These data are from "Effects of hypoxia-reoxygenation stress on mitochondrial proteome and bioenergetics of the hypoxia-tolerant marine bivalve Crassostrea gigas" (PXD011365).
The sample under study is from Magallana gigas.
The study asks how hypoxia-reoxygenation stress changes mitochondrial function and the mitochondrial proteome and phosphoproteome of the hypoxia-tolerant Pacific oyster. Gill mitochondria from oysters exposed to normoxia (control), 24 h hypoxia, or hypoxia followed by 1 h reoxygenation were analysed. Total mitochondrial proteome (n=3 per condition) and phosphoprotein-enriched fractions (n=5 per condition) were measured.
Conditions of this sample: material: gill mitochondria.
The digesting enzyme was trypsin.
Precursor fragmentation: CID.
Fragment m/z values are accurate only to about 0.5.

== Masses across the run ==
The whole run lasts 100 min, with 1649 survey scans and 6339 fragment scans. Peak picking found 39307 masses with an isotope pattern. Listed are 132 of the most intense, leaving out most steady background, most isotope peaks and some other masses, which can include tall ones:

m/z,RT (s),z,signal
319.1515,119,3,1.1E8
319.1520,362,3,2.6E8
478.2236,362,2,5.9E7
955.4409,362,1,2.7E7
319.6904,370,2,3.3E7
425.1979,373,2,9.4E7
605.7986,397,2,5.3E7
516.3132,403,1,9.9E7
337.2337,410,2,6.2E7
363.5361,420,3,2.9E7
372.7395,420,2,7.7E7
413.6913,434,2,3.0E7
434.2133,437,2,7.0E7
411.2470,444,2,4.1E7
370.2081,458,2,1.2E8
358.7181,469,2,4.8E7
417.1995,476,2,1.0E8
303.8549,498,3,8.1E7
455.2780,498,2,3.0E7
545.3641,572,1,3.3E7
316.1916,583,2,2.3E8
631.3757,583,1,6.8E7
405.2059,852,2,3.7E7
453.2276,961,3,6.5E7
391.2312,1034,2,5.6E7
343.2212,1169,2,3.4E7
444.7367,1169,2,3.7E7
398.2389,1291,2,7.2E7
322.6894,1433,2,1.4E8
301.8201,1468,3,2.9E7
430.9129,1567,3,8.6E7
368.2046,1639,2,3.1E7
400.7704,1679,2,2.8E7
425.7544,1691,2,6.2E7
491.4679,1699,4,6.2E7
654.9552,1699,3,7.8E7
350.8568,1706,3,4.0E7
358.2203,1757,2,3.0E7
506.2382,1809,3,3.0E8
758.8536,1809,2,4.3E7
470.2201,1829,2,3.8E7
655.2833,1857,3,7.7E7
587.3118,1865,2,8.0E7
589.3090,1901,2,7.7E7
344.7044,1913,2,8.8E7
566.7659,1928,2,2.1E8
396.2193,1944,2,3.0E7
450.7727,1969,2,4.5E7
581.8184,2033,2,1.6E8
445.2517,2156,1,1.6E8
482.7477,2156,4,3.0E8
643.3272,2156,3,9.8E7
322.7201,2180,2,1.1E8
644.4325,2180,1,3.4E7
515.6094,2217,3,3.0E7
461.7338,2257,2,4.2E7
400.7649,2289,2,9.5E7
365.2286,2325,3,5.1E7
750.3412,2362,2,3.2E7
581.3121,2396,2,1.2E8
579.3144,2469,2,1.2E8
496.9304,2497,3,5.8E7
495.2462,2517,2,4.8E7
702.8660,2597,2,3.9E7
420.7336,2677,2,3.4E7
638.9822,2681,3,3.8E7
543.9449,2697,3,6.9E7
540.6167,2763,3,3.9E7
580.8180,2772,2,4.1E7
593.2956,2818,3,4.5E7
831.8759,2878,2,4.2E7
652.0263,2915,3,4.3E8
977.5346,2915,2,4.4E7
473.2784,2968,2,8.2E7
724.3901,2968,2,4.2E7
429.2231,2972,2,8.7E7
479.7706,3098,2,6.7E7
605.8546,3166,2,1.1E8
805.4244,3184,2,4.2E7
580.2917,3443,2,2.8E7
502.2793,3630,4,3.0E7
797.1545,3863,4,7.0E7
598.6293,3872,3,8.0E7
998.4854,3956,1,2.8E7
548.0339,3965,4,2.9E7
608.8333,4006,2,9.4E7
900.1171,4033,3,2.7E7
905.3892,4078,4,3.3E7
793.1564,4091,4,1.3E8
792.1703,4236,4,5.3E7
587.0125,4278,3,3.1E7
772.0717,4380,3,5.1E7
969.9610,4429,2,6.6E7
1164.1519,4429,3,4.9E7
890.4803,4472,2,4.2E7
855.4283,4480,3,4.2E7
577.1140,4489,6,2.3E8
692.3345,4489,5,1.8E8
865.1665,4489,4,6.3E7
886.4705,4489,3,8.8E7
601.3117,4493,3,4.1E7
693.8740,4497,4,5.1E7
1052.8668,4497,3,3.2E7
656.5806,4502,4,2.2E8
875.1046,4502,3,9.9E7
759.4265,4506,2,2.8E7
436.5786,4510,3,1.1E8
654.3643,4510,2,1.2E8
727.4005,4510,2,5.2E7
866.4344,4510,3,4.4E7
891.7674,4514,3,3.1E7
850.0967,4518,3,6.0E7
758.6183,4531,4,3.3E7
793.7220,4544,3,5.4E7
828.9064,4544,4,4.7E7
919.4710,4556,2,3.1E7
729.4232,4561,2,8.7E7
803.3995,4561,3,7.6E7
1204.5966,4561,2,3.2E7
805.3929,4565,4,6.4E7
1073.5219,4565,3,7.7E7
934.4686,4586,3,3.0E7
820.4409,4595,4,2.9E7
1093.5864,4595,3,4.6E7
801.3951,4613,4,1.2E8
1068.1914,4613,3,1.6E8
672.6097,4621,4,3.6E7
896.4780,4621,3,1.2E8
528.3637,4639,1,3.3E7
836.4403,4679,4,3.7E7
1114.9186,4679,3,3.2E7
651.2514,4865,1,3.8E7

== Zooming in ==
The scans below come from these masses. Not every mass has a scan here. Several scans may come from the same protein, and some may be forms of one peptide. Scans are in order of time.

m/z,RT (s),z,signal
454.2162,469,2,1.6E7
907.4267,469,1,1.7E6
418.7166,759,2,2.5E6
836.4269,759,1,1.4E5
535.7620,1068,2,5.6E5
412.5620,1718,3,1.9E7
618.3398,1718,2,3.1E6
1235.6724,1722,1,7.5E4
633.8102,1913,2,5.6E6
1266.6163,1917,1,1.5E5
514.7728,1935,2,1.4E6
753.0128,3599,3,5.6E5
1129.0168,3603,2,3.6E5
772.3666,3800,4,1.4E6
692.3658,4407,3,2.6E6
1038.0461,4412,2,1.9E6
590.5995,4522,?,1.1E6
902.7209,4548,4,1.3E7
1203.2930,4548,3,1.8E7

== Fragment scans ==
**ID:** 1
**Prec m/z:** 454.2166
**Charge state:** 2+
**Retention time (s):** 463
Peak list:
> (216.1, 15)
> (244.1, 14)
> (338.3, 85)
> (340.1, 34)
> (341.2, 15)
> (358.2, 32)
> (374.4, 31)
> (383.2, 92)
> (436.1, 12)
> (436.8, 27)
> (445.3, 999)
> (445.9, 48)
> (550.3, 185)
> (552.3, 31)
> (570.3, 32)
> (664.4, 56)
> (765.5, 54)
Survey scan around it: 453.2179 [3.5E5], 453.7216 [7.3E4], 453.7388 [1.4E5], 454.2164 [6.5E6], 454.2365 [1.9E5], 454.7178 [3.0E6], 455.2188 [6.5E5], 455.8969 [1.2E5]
Possible identities:
  AATNPDYR, probability 99%
From: Kynurenine formamidase (A0A8W8MSI9, Magallana gigas)
Ion assignments: {"y2": 338.3, "y4": 550.3, "y5": 664.4, "y6": 765.5, "y6++": 383.2, "b3": 244.1, "b4": 358.2, "b6": 570.3, "y6-H2O++": 374.4, "b4-H2O": 340.1, "b6-H2O": 552.3, "precursor-H2O++": 445.3}

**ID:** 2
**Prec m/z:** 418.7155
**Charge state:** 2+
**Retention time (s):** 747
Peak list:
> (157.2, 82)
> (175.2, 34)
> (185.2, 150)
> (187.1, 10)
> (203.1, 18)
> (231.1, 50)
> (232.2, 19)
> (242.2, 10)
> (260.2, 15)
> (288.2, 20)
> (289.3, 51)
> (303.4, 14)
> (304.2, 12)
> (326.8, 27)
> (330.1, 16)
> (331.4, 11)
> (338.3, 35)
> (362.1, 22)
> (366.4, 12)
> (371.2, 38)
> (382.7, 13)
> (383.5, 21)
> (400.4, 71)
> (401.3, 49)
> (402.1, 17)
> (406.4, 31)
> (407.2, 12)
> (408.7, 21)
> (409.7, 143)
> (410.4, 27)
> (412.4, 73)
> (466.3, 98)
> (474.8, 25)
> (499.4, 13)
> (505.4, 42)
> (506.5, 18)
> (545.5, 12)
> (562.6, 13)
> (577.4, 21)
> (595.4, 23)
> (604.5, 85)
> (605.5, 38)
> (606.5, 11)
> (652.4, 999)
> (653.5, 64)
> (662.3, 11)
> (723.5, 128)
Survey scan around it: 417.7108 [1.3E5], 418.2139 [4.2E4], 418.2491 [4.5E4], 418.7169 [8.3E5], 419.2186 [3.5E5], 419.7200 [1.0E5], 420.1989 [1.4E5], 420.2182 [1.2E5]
Possible identities:
  LAGEQYR, probability 99%
From: Chloride intracellular channel exc-4 (CGI_10017823, K1R973, Magallana gigas)
Ion assignments: {"y1": 175.2, "y2": 338.3, "y3": 466.3, "y4": 595.4, "y5": 652.4, "y5++": 326.8, "y6": 723.5, "b2": 185.2, "b4": 371.2, "y4-H2O": 577.4, "a2 or y1-H2O": 157.2, "precursor-H2O++": 409.7, "y5 M+1": 653.5}

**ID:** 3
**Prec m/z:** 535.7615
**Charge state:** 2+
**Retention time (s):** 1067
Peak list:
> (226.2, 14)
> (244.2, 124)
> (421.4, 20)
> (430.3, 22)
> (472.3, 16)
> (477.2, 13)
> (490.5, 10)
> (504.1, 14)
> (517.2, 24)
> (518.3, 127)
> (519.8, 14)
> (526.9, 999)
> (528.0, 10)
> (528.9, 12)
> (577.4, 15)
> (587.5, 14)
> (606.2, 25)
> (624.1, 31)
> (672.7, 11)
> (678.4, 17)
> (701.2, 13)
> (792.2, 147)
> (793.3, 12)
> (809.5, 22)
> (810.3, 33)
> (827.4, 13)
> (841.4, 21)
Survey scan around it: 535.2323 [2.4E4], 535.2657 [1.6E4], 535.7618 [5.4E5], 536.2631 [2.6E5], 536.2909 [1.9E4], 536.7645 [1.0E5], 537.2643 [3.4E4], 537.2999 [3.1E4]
Possible identities:
  QTYTM(+15.99)SVPK, probability 99%
From: Chloride intracellular channel exc-4 (CGI_10017823, K1R973, Magallana gigas)
Ion assignments: {"y2": 244.2, "y4": 430.3, "y7": 841.4, "y7++": 421.4, "b7": 827.4, "b7-H2O": 809.5, "b7-NH3": 810.3, "precursor-H2O++": 526.9}

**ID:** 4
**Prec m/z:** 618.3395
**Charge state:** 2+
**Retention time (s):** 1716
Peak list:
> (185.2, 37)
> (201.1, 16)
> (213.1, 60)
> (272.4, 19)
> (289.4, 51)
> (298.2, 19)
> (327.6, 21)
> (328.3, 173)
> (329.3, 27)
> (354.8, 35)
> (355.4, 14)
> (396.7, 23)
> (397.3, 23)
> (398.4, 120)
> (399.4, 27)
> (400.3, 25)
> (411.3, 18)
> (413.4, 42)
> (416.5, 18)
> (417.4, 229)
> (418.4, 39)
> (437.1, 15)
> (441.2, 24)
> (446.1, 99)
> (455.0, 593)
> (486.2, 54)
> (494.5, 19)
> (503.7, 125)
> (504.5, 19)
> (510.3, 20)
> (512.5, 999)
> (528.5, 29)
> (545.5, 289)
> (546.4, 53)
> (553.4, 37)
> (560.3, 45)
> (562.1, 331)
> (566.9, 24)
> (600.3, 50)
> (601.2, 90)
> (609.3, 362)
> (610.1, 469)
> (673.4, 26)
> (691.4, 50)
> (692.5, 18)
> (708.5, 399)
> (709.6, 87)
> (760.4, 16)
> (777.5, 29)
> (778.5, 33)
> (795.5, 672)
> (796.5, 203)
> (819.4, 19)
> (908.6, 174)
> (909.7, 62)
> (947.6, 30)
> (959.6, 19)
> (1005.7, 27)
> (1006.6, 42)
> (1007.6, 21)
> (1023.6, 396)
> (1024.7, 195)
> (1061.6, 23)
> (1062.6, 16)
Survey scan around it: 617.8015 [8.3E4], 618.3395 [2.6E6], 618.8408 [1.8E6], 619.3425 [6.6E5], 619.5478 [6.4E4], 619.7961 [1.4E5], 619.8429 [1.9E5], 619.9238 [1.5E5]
Possible identities:
  IVDLSYKQNR, probability 99%
From: Kynurenine formamidase (A0A8W8MSI9, Magallana gigas)
Ion assignments: {"y2": 289.4, "y3": 417.4, "y4": 545.5, "y5": 708.5, "y5++": 354.8, "y6": 795.5, "y6++": 398.4, "y7": 908.6, "y7++": 455.0, "y8": 1023.6, "y8++": 512.5, "y9++": 562.1, "b3": 328.3, "b5": 528.5, "b8": 947.6, "b9": 1061.6, "y6-H2O": 777.5, "y6-NH3": 778.5, "y7-H2O++": 446.1, "y8-H2O": 1005.7, "y8-NH3": 1006.6, "b6-H2O": 673.4, "a2": 185.2, "a4": 413.4, "precursor-H2O++": 609.3, "y3 M+1": 418.4, "y4 M+1": 546.4, "y5 M+1": 709.6, "y6 M+1": 796.5, "y7 M+1": 909.7, "y8-NH3 M+1": 1007.6, "y8 M+1": 1024.7, "b9 M+1": 1062.6}

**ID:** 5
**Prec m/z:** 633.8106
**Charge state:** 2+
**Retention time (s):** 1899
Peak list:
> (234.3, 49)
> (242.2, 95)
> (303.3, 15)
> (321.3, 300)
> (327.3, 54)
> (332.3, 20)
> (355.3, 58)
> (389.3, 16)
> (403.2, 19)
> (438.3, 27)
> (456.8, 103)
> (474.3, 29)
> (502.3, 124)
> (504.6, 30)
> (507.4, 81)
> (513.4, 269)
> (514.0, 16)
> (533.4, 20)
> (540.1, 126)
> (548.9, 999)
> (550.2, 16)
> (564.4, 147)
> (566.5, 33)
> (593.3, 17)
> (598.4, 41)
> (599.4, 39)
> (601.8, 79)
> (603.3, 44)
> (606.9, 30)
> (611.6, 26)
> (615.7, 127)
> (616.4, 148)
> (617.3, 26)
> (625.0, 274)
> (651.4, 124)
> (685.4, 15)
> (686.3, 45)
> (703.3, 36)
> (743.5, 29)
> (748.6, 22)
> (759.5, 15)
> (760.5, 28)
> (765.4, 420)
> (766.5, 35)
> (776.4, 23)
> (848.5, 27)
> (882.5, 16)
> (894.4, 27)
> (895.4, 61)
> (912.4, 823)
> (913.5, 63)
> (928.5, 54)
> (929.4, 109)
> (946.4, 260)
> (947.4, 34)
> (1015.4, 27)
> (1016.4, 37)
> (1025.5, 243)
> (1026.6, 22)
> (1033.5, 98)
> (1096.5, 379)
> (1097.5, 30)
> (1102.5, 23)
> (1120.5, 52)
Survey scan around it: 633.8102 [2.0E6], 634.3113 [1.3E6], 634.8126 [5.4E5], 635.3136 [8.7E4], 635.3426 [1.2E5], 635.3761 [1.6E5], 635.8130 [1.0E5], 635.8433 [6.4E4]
Possible identities:
  AVAIM(+15.99)NSGWSSK, probability 99%
From: Kynurenine formamidase (A0A8W8MSI9, Magallana gigas)
Ion assignments: {"y2": 234.3, "y3": 321.3, "y4": 507.4, "y5": 564.4, "y6": 651.4, "y7": 765.4, "y8": 912.4, "y8++": 456.8, "y9": 1025.5, "y9++": 513.4, "y10": 1096.5, "y10++": 548.9, "b3": 242.2, "b4": 355.3, "b5": 502.3, "b6": 616.4, "b7": 703.3, "b8": 760.5, "b9": 946.4, "b10": 1033.5, "b11": 1120.5, "y8-H2O": 894.4, "y8-NH3": 895.4, "y10-H2O++": 540.1, "b7-H2O": 685.4, "b7-NH3": 686.3, "b8-NH3": 743.5, "b9-H2O": 928.5, "b9-NH3": 929.4, "b10-NH3": 1016.4, "b11-H2O": 1102.5, "a4": 327.3, "a5": 474.3, "precursor-H2O++": 625.0, "b6 M+1": 617.3, "y7 M+1": 766.5, "y8 M+1": 913.5, "b9 M+1": 947.4, "y9 M+1": 1026.6, "y10 M+1": 1097.5}

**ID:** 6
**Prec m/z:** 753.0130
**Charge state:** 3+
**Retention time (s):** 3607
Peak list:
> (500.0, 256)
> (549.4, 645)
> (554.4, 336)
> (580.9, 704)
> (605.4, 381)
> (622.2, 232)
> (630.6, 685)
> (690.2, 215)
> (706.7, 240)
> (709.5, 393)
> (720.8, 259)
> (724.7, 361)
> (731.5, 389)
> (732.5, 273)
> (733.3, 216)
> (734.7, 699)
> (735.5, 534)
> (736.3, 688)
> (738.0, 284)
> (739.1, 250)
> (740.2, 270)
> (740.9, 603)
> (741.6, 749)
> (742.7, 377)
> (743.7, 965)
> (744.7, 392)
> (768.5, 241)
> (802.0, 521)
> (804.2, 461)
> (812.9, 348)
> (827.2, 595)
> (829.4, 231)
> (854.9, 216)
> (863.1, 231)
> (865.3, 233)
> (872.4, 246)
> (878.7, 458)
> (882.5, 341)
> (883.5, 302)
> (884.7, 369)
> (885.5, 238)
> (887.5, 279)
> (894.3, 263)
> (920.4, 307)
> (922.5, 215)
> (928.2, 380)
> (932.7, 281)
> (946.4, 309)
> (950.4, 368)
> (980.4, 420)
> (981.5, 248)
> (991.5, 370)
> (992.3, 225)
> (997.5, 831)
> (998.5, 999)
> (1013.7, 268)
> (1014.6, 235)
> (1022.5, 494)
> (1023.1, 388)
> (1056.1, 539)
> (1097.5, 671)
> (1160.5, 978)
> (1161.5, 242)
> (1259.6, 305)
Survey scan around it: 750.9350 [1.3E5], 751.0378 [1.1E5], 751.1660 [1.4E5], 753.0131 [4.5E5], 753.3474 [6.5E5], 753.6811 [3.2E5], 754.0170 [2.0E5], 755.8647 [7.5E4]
Possible identities:
  NVNGQDISGIVYDNYDDVEK, probability 90%
From: Chloride intracellular channel exc-4 (CGI_10017823, K1R973, Magallana gigas)
Ion assignments: {"y5": 605.4, "y6": 768.5, "y7": 882.5, "y8": 997.5, "y9": 1160.5, "y10": 1259.6, "y18++": 1022.5, "b7": 741.6, "b9": 885.5, "b10": 998.5, "b10++": 500.0, "b11": 1097.5, "b11++": 549.4, "b15++": 827.2, "b16++": 884.7, "b18++": 991.5, "b19++": 1056.1, "y7-NH3": 865.3, "y18-H2O++": 1013.7, "y10++ or b12++": 630.6, "b7 M+1": 742.7, "y9 M+1": 1161.5}

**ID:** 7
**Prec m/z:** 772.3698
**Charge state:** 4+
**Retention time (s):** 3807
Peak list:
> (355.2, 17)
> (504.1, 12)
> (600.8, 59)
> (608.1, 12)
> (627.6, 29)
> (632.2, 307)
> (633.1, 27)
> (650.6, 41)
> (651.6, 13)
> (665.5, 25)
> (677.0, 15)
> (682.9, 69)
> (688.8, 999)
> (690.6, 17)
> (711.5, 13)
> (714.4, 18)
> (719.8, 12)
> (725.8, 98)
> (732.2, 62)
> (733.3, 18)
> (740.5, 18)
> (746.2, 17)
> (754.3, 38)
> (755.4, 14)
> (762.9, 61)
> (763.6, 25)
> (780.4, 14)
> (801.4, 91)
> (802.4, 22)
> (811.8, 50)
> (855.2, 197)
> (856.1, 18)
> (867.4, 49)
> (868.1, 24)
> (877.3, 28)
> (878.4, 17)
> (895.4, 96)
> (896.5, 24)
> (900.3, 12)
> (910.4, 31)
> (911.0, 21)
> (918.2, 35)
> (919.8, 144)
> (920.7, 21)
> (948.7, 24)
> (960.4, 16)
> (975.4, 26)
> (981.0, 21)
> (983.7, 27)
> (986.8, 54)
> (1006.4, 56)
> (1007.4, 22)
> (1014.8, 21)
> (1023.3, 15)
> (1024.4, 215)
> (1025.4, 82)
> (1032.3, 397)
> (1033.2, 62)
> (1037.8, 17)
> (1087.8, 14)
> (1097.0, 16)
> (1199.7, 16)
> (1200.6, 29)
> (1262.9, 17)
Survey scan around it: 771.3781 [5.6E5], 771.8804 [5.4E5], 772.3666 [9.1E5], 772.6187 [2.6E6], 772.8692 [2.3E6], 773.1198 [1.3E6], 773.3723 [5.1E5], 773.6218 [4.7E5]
Possible identities:
  (+42.01)-SDDKPFYEPQESDEDPKPKFELYIK, probability 99%
From: Chloride intracellular channel exc-4 (CGI_10017823, K1R973, Magallana gigas)
Ion assignments: {"y5": 665.5, "y10++": 632.2, "y15++": 919.8, "y16++": 983.7, "y17++": 1032.3, "y17+++": 688.8, "b6": 732.2, "b7": 895.4, "b8": 1024.4, "b7-H2O": 877.3, "b8-H2O": 1006.4, "y18-H2O+++ or y18-NH3+++": 725.8, "y14++ or b14++": 855.2, "b6 M+1": 733.3, "b7-H2O M+1": 878.4, "b7 M+1": 896.5}

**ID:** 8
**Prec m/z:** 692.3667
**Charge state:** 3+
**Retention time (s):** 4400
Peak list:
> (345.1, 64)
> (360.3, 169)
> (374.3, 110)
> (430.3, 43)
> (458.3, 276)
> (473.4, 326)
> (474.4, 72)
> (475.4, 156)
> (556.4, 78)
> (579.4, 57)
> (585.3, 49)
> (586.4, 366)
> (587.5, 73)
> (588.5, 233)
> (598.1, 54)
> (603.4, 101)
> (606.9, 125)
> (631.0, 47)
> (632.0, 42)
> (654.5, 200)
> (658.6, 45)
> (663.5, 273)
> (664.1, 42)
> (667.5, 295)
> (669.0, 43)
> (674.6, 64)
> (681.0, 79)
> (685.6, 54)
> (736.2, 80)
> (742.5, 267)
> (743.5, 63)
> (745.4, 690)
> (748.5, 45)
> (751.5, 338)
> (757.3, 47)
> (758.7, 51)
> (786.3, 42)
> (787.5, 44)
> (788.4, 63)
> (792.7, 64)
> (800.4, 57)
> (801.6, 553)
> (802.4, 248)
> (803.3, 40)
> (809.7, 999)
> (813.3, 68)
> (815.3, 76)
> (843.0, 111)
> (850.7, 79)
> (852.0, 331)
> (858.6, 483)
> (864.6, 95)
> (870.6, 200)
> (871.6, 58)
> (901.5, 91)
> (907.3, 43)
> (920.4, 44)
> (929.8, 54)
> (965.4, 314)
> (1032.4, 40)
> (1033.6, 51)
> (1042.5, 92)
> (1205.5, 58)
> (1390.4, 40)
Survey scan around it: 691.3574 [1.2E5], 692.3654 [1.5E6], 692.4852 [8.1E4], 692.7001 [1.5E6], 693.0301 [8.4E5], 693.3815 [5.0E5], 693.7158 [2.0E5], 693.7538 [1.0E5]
Possible identities:
  TDQIPMENLYGAGVIINVK, probability 99%
From: Kynurenine formamidase (A0A8W8MSI9, Magallana gigas)
Ion assignments: {"y3": 360.3, "y4": 473.4, "y5": 586.4, "y6": 685.6, "y7": 742.5, "y9": 870.6, "y10": 1033.6, "y12++": 631.0, "y15++": 809.7, "b3": 345.1, "b4": 458.3, "b7": 815.3, "b9": 1042.5, "b10": 1205.5, "b10++": 603.4, "b14++": 745.4, "b15++": 801.6, "b16++": 858.6, "b18++": 965.4, "a8": 901.5, "b12++ or y6-H2O": 667.5, "y4 M+1": 474.4, "y5 M+1": 587.5, "y7 M+1": 743.5, "y9 M+1": 871.6}

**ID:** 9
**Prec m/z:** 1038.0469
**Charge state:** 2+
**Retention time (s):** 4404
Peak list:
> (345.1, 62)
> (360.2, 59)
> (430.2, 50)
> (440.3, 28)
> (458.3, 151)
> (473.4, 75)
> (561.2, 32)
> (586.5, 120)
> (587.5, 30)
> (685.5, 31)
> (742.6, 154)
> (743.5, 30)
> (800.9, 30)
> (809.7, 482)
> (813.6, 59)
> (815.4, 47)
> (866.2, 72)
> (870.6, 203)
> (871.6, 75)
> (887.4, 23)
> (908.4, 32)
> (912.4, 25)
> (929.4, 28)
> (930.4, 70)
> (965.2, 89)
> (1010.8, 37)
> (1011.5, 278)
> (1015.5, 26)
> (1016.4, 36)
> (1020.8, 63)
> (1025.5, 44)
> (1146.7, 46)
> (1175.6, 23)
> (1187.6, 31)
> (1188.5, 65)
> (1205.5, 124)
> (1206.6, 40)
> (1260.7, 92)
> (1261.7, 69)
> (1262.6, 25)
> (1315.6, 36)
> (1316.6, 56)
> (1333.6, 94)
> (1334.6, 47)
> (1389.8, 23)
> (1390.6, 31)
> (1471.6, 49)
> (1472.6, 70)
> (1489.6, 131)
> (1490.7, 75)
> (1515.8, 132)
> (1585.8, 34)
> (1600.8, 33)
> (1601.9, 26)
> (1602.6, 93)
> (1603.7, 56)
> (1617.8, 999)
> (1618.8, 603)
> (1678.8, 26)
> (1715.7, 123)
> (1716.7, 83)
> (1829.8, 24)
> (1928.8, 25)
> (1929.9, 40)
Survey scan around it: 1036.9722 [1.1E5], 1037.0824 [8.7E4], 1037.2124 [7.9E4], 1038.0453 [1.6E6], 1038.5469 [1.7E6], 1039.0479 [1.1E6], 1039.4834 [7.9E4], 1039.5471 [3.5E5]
The same neutral mass as scan 8, in a different charge state and at about the same time. The peaks in common include scan 8's b10, y3, y4, y5, y6, y7, y9 and y15++.
Possible identities:
  TDQIPMENLYGAGVIINVK, probability 99%
From: Kynurenine formamidase (A0A8W8MSI9, Magallana gigas)
Ion assignments: {"y3": 360.2, "y4": 473.4, "y5": 586.5, "y6": 685.5, "y7": 742.6, "y8": 813.6, "y9": 870.6, "y11": 1146.7, "y12": 1260.7, "y13": 1389.8, "y15": 1617.8, "y15++": 809.7, "y16++": 866.2, "b3": 345.1, "b4": 458.3, "b7": 815.4, "b8": 929.4, "b10": 1205.5, "b12": 1333.6, "b13": 1390.6, "b14": 1489.6, "b15": 1602.6, "b16": 1715.7, "b17": 1829.8, "b18": 1928.8, "y10-H2O": 1015.5, "y10-NH3": 1016.4, "y15-NH3": 1600.8, "b4-H2O": 440.3, "b8-NH3": 912.4, "b9-NH3": 1025.5, "b10-H2O": 1187.6, "b10-NH3": 1188.5, "b12-H2O": 1315.6, "b12-NH3": 1316.6, "b14-H2O": 1471.6, "b14-NH3": 1472.6, "b15-NH3": 1585.8, "a4": 430.2, "y5 M+1": 587.5, "y7 M+1": 743.5, "y9 M+1": 871.6, "b10 M+1": 1206.6, "y12 M+1": 1261.7, "b12 M+1": 1334.6, "b14 M+1": 1490.7, "y15-NH3 M+1": 1601.9, "b15 M+1": 1603.7, "y15 M+1": 1618.8, "b16 M+1": 1716.7}

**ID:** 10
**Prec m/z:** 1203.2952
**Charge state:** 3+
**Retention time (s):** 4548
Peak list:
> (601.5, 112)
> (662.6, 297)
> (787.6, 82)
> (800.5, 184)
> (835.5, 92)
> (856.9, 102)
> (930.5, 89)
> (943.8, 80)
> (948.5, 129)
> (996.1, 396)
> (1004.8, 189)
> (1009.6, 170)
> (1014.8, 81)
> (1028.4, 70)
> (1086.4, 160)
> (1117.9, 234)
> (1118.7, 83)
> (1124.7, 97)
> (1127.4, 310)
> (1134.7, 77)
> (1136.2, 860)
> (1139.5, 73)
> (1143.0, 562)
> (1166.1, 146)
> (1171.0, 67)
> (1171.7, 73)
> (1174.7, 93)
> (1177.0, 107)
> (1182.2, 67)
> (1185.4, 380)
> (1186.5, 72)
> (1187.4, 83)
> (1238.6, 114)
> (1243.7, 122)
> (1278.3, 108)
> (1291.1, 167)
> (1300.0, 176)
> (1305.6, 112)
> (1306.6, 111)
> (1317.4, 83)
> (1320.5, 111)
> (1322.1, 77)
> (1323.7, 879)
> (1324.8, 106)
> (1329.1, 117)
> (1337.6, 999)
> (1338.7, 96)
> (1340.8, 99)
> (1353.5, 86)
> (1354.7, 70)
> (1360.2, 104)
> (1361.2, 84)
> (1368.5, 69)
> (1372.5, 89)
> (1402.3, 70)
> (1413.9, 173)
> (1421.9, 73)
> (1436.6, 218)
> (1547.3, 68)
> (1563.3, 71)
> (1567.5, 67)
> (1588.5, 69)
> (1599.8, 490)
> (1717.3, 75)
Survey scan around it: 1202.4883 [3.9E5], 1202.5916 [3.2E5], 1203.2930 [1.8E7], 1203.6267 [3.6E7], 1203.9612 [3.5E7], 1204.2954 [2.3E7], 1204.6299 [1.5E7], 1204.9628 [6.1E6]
Possible identities:
  VVGIENVANLDNVPESGSTIYIPVLNIADGSGGPAR, probability 90%
From: Kynurenine formamidase (A0A8W8MSI9, Magallana gigas)
Ion assignments: {"y7": 601.5, "y12": 1127.4, "y14": 1323.7, "y14++": 662.6, "y15": 1436.6, "y16": 1599.8, "y16++": 800.5, "y17++": 856.9, "y23++": 1136.2, "y24++": 1185.4, "y26++": 1300.0, "y28++": 1413.9, "b10": 1009.6, "b11": 1124.7, "b12": 1238.6, "b13": 1337.6, "b19++": 948.5, "b20++": 1004.8, "b21++": 1086.4, "b22++": 1143.0, "b35++": 1717.3, "y14-H2O": 1305.6, "b20-H2O++": 996.1, "b27-H2O++": 1402.3, "b31-H2O++": 1567.5, "y14-H2O M+1": 1306.6, "y14 M+1": 1324.8, "b13 M+1": 1338.7}

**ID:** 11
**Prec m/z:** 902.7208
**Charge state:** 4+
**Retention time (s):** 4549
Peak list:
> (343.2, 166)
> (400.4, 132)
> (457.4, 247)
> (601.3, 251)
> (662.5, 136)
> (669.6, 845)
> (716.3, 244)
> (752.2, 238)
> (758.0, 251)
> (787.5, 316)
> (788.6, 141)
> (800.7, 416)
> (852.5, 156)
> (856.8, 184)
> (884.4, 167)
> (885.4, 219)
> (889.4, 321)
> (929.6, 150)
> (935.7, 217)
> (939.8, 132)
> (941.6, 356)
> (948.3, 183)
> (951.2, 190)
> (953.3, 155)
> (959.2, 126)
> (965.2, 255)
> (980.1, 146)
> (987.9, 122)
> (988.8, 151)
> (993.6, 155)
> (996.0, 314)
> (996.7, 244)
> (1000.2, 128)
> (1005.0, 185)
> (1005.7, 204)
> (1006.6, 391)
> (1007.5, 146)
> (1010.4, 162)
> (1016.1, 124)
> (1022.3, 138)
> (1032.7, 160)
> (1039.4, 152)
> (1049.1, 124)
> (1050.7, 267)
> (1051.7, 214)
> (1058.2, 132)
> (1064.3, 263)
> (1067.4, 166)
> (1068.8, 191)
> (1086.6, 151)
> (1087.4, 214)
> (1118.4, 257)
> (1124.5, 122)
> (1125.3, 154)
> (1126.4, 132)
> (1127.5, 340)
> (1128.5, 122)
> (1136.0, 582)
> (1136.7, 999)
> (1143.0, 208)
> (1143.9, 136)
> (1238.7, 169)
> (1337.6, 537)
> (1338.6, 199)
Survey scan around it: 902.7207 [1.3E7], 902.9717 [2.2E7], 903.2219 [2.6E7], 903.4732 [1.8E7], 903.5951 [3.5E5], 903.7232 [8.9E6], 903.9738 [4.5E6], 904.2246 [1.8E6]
The same neutral mass as scan 10, in a different charge state and at about the same time. The peaks in common include scan 10's b20++, b21++, b22++, y7, y12, y14++, y16++ and y23++.
Possible identities:
  VVGIENVANLDNVPESGSTIYIPVLNIADGSGGPAR, probability 90%
From: Kynurenine formamidase (A0A8W8MSI9, Magallana gigas)
Ion assignments: {"y3": 343.2, "y4": 400.4, "y5": 457.4, "y7": 601.3, "y8": 716.3, "y9": 787.5, "y12": 1127.5, "y14++": 662.5, "y16++": 800.7, "y19++": 951.2, "y23++": 1136.0, "b11": 1124.5, "b12": 1238.7, "b13": 1337.6, "b13++": 669.6, "b20++": 1005.0, "b21++": 1086.6, "b22++": 1143.0, "b20-H2O++": 996.0, "y9 M+1": 788.6, "y12 M+1": 1128.5, "b13 M+1": 1338.6}

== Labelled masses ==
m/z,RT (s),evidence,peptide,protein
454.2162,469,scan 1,AATNPDYR,Kynurenine formamidase (A0A8W8MSI9)
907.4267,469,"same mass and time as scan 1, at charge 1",AATNPDYR,Kynurenine formamidase (A0A8W8MSI9)
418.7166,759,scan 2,LAGEQYR,Chloride intracellular channel exc-4 (K1R973)
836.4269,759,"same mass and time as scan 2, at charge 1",LAGEQYR,Chloride intracellular channel exc-4 (K1R973)
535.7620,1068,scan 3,QTYTM(+15.99)SVPK,Chloride intracellular channel exc-4 (K1R973)
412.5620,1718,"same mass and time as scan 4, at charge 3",IVDLSYKQNR,Kynurenine formamidase (A0A8W8MSI9)
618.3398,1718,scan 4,IVDLSYKQNR,Kynurenine formamidase (A0A8W8MSI9)
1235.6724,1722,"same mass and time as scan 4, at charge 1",IVDLSYKQNR,Kynurenine formamidase (A0A8W8MSI9)
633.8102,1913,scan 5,AVAIM(+15.99)NSGWSSK,Kynurenine formamidase (A0A8W8MSI9)
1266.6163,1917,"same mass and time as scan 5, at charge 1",AVAIM(+15.99)NSGWSSK,Kynurenine formamidase (A0A8W8MSI9)
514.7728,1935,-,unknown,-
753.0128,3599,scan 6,NVNGQDISGIVYDNYDDVEK,Chloride intracellular channel exc-4 (K1R973)
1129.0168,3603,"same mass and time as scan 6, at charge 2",NVNGQDISGIVYDNYDDVEK,Chloride intracellular channel exc-4 (K1R973)
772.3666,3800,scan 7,(+42.01)-SDDKPFYEPQESDEDPKPKFELYIK,Chloride intracellular channel exc-4 (K1R973)
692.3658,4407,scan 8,TDQIPMENLYGAGVIINVK,Kynurenine formamidase (A0A8W8MSI9)
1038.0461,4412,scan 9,TDQIPMENLYGAGVIINVK,Kynurenine formamidase (A0A8W8MSI9)
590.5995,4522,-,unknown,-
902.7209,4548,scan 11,VVGIENVANLDNVPESGSTIYIPVLNIADGSGGPAR,Kynurenine formamidase (A0A8W8MSI9)
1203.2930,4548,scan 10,VVGIENVANLDNVPESGSTIYIPVLNIADGSGGPAR,Kynurenine formamidase (A0A8W8MSI9)

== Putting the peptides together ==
- Scans 1, 4, 5, 8, 9, 10 and 11: 5 peptides of Kynurenine formamidase (A0A8W8MSI9, Magallana gigas). These scans cover residues 25-34, 90-108, 111-118, 138-149 and 216-251 of its 288 residues.
- Scans 2, 3, 6 and 7: 4 peptides of Chloride intracellular channel exc-4 (CGI_10017823, K1R973, Magallana gigas). These scans cover residues 2-26, 92-111, 198-204 and 260-268 of its 292 residues.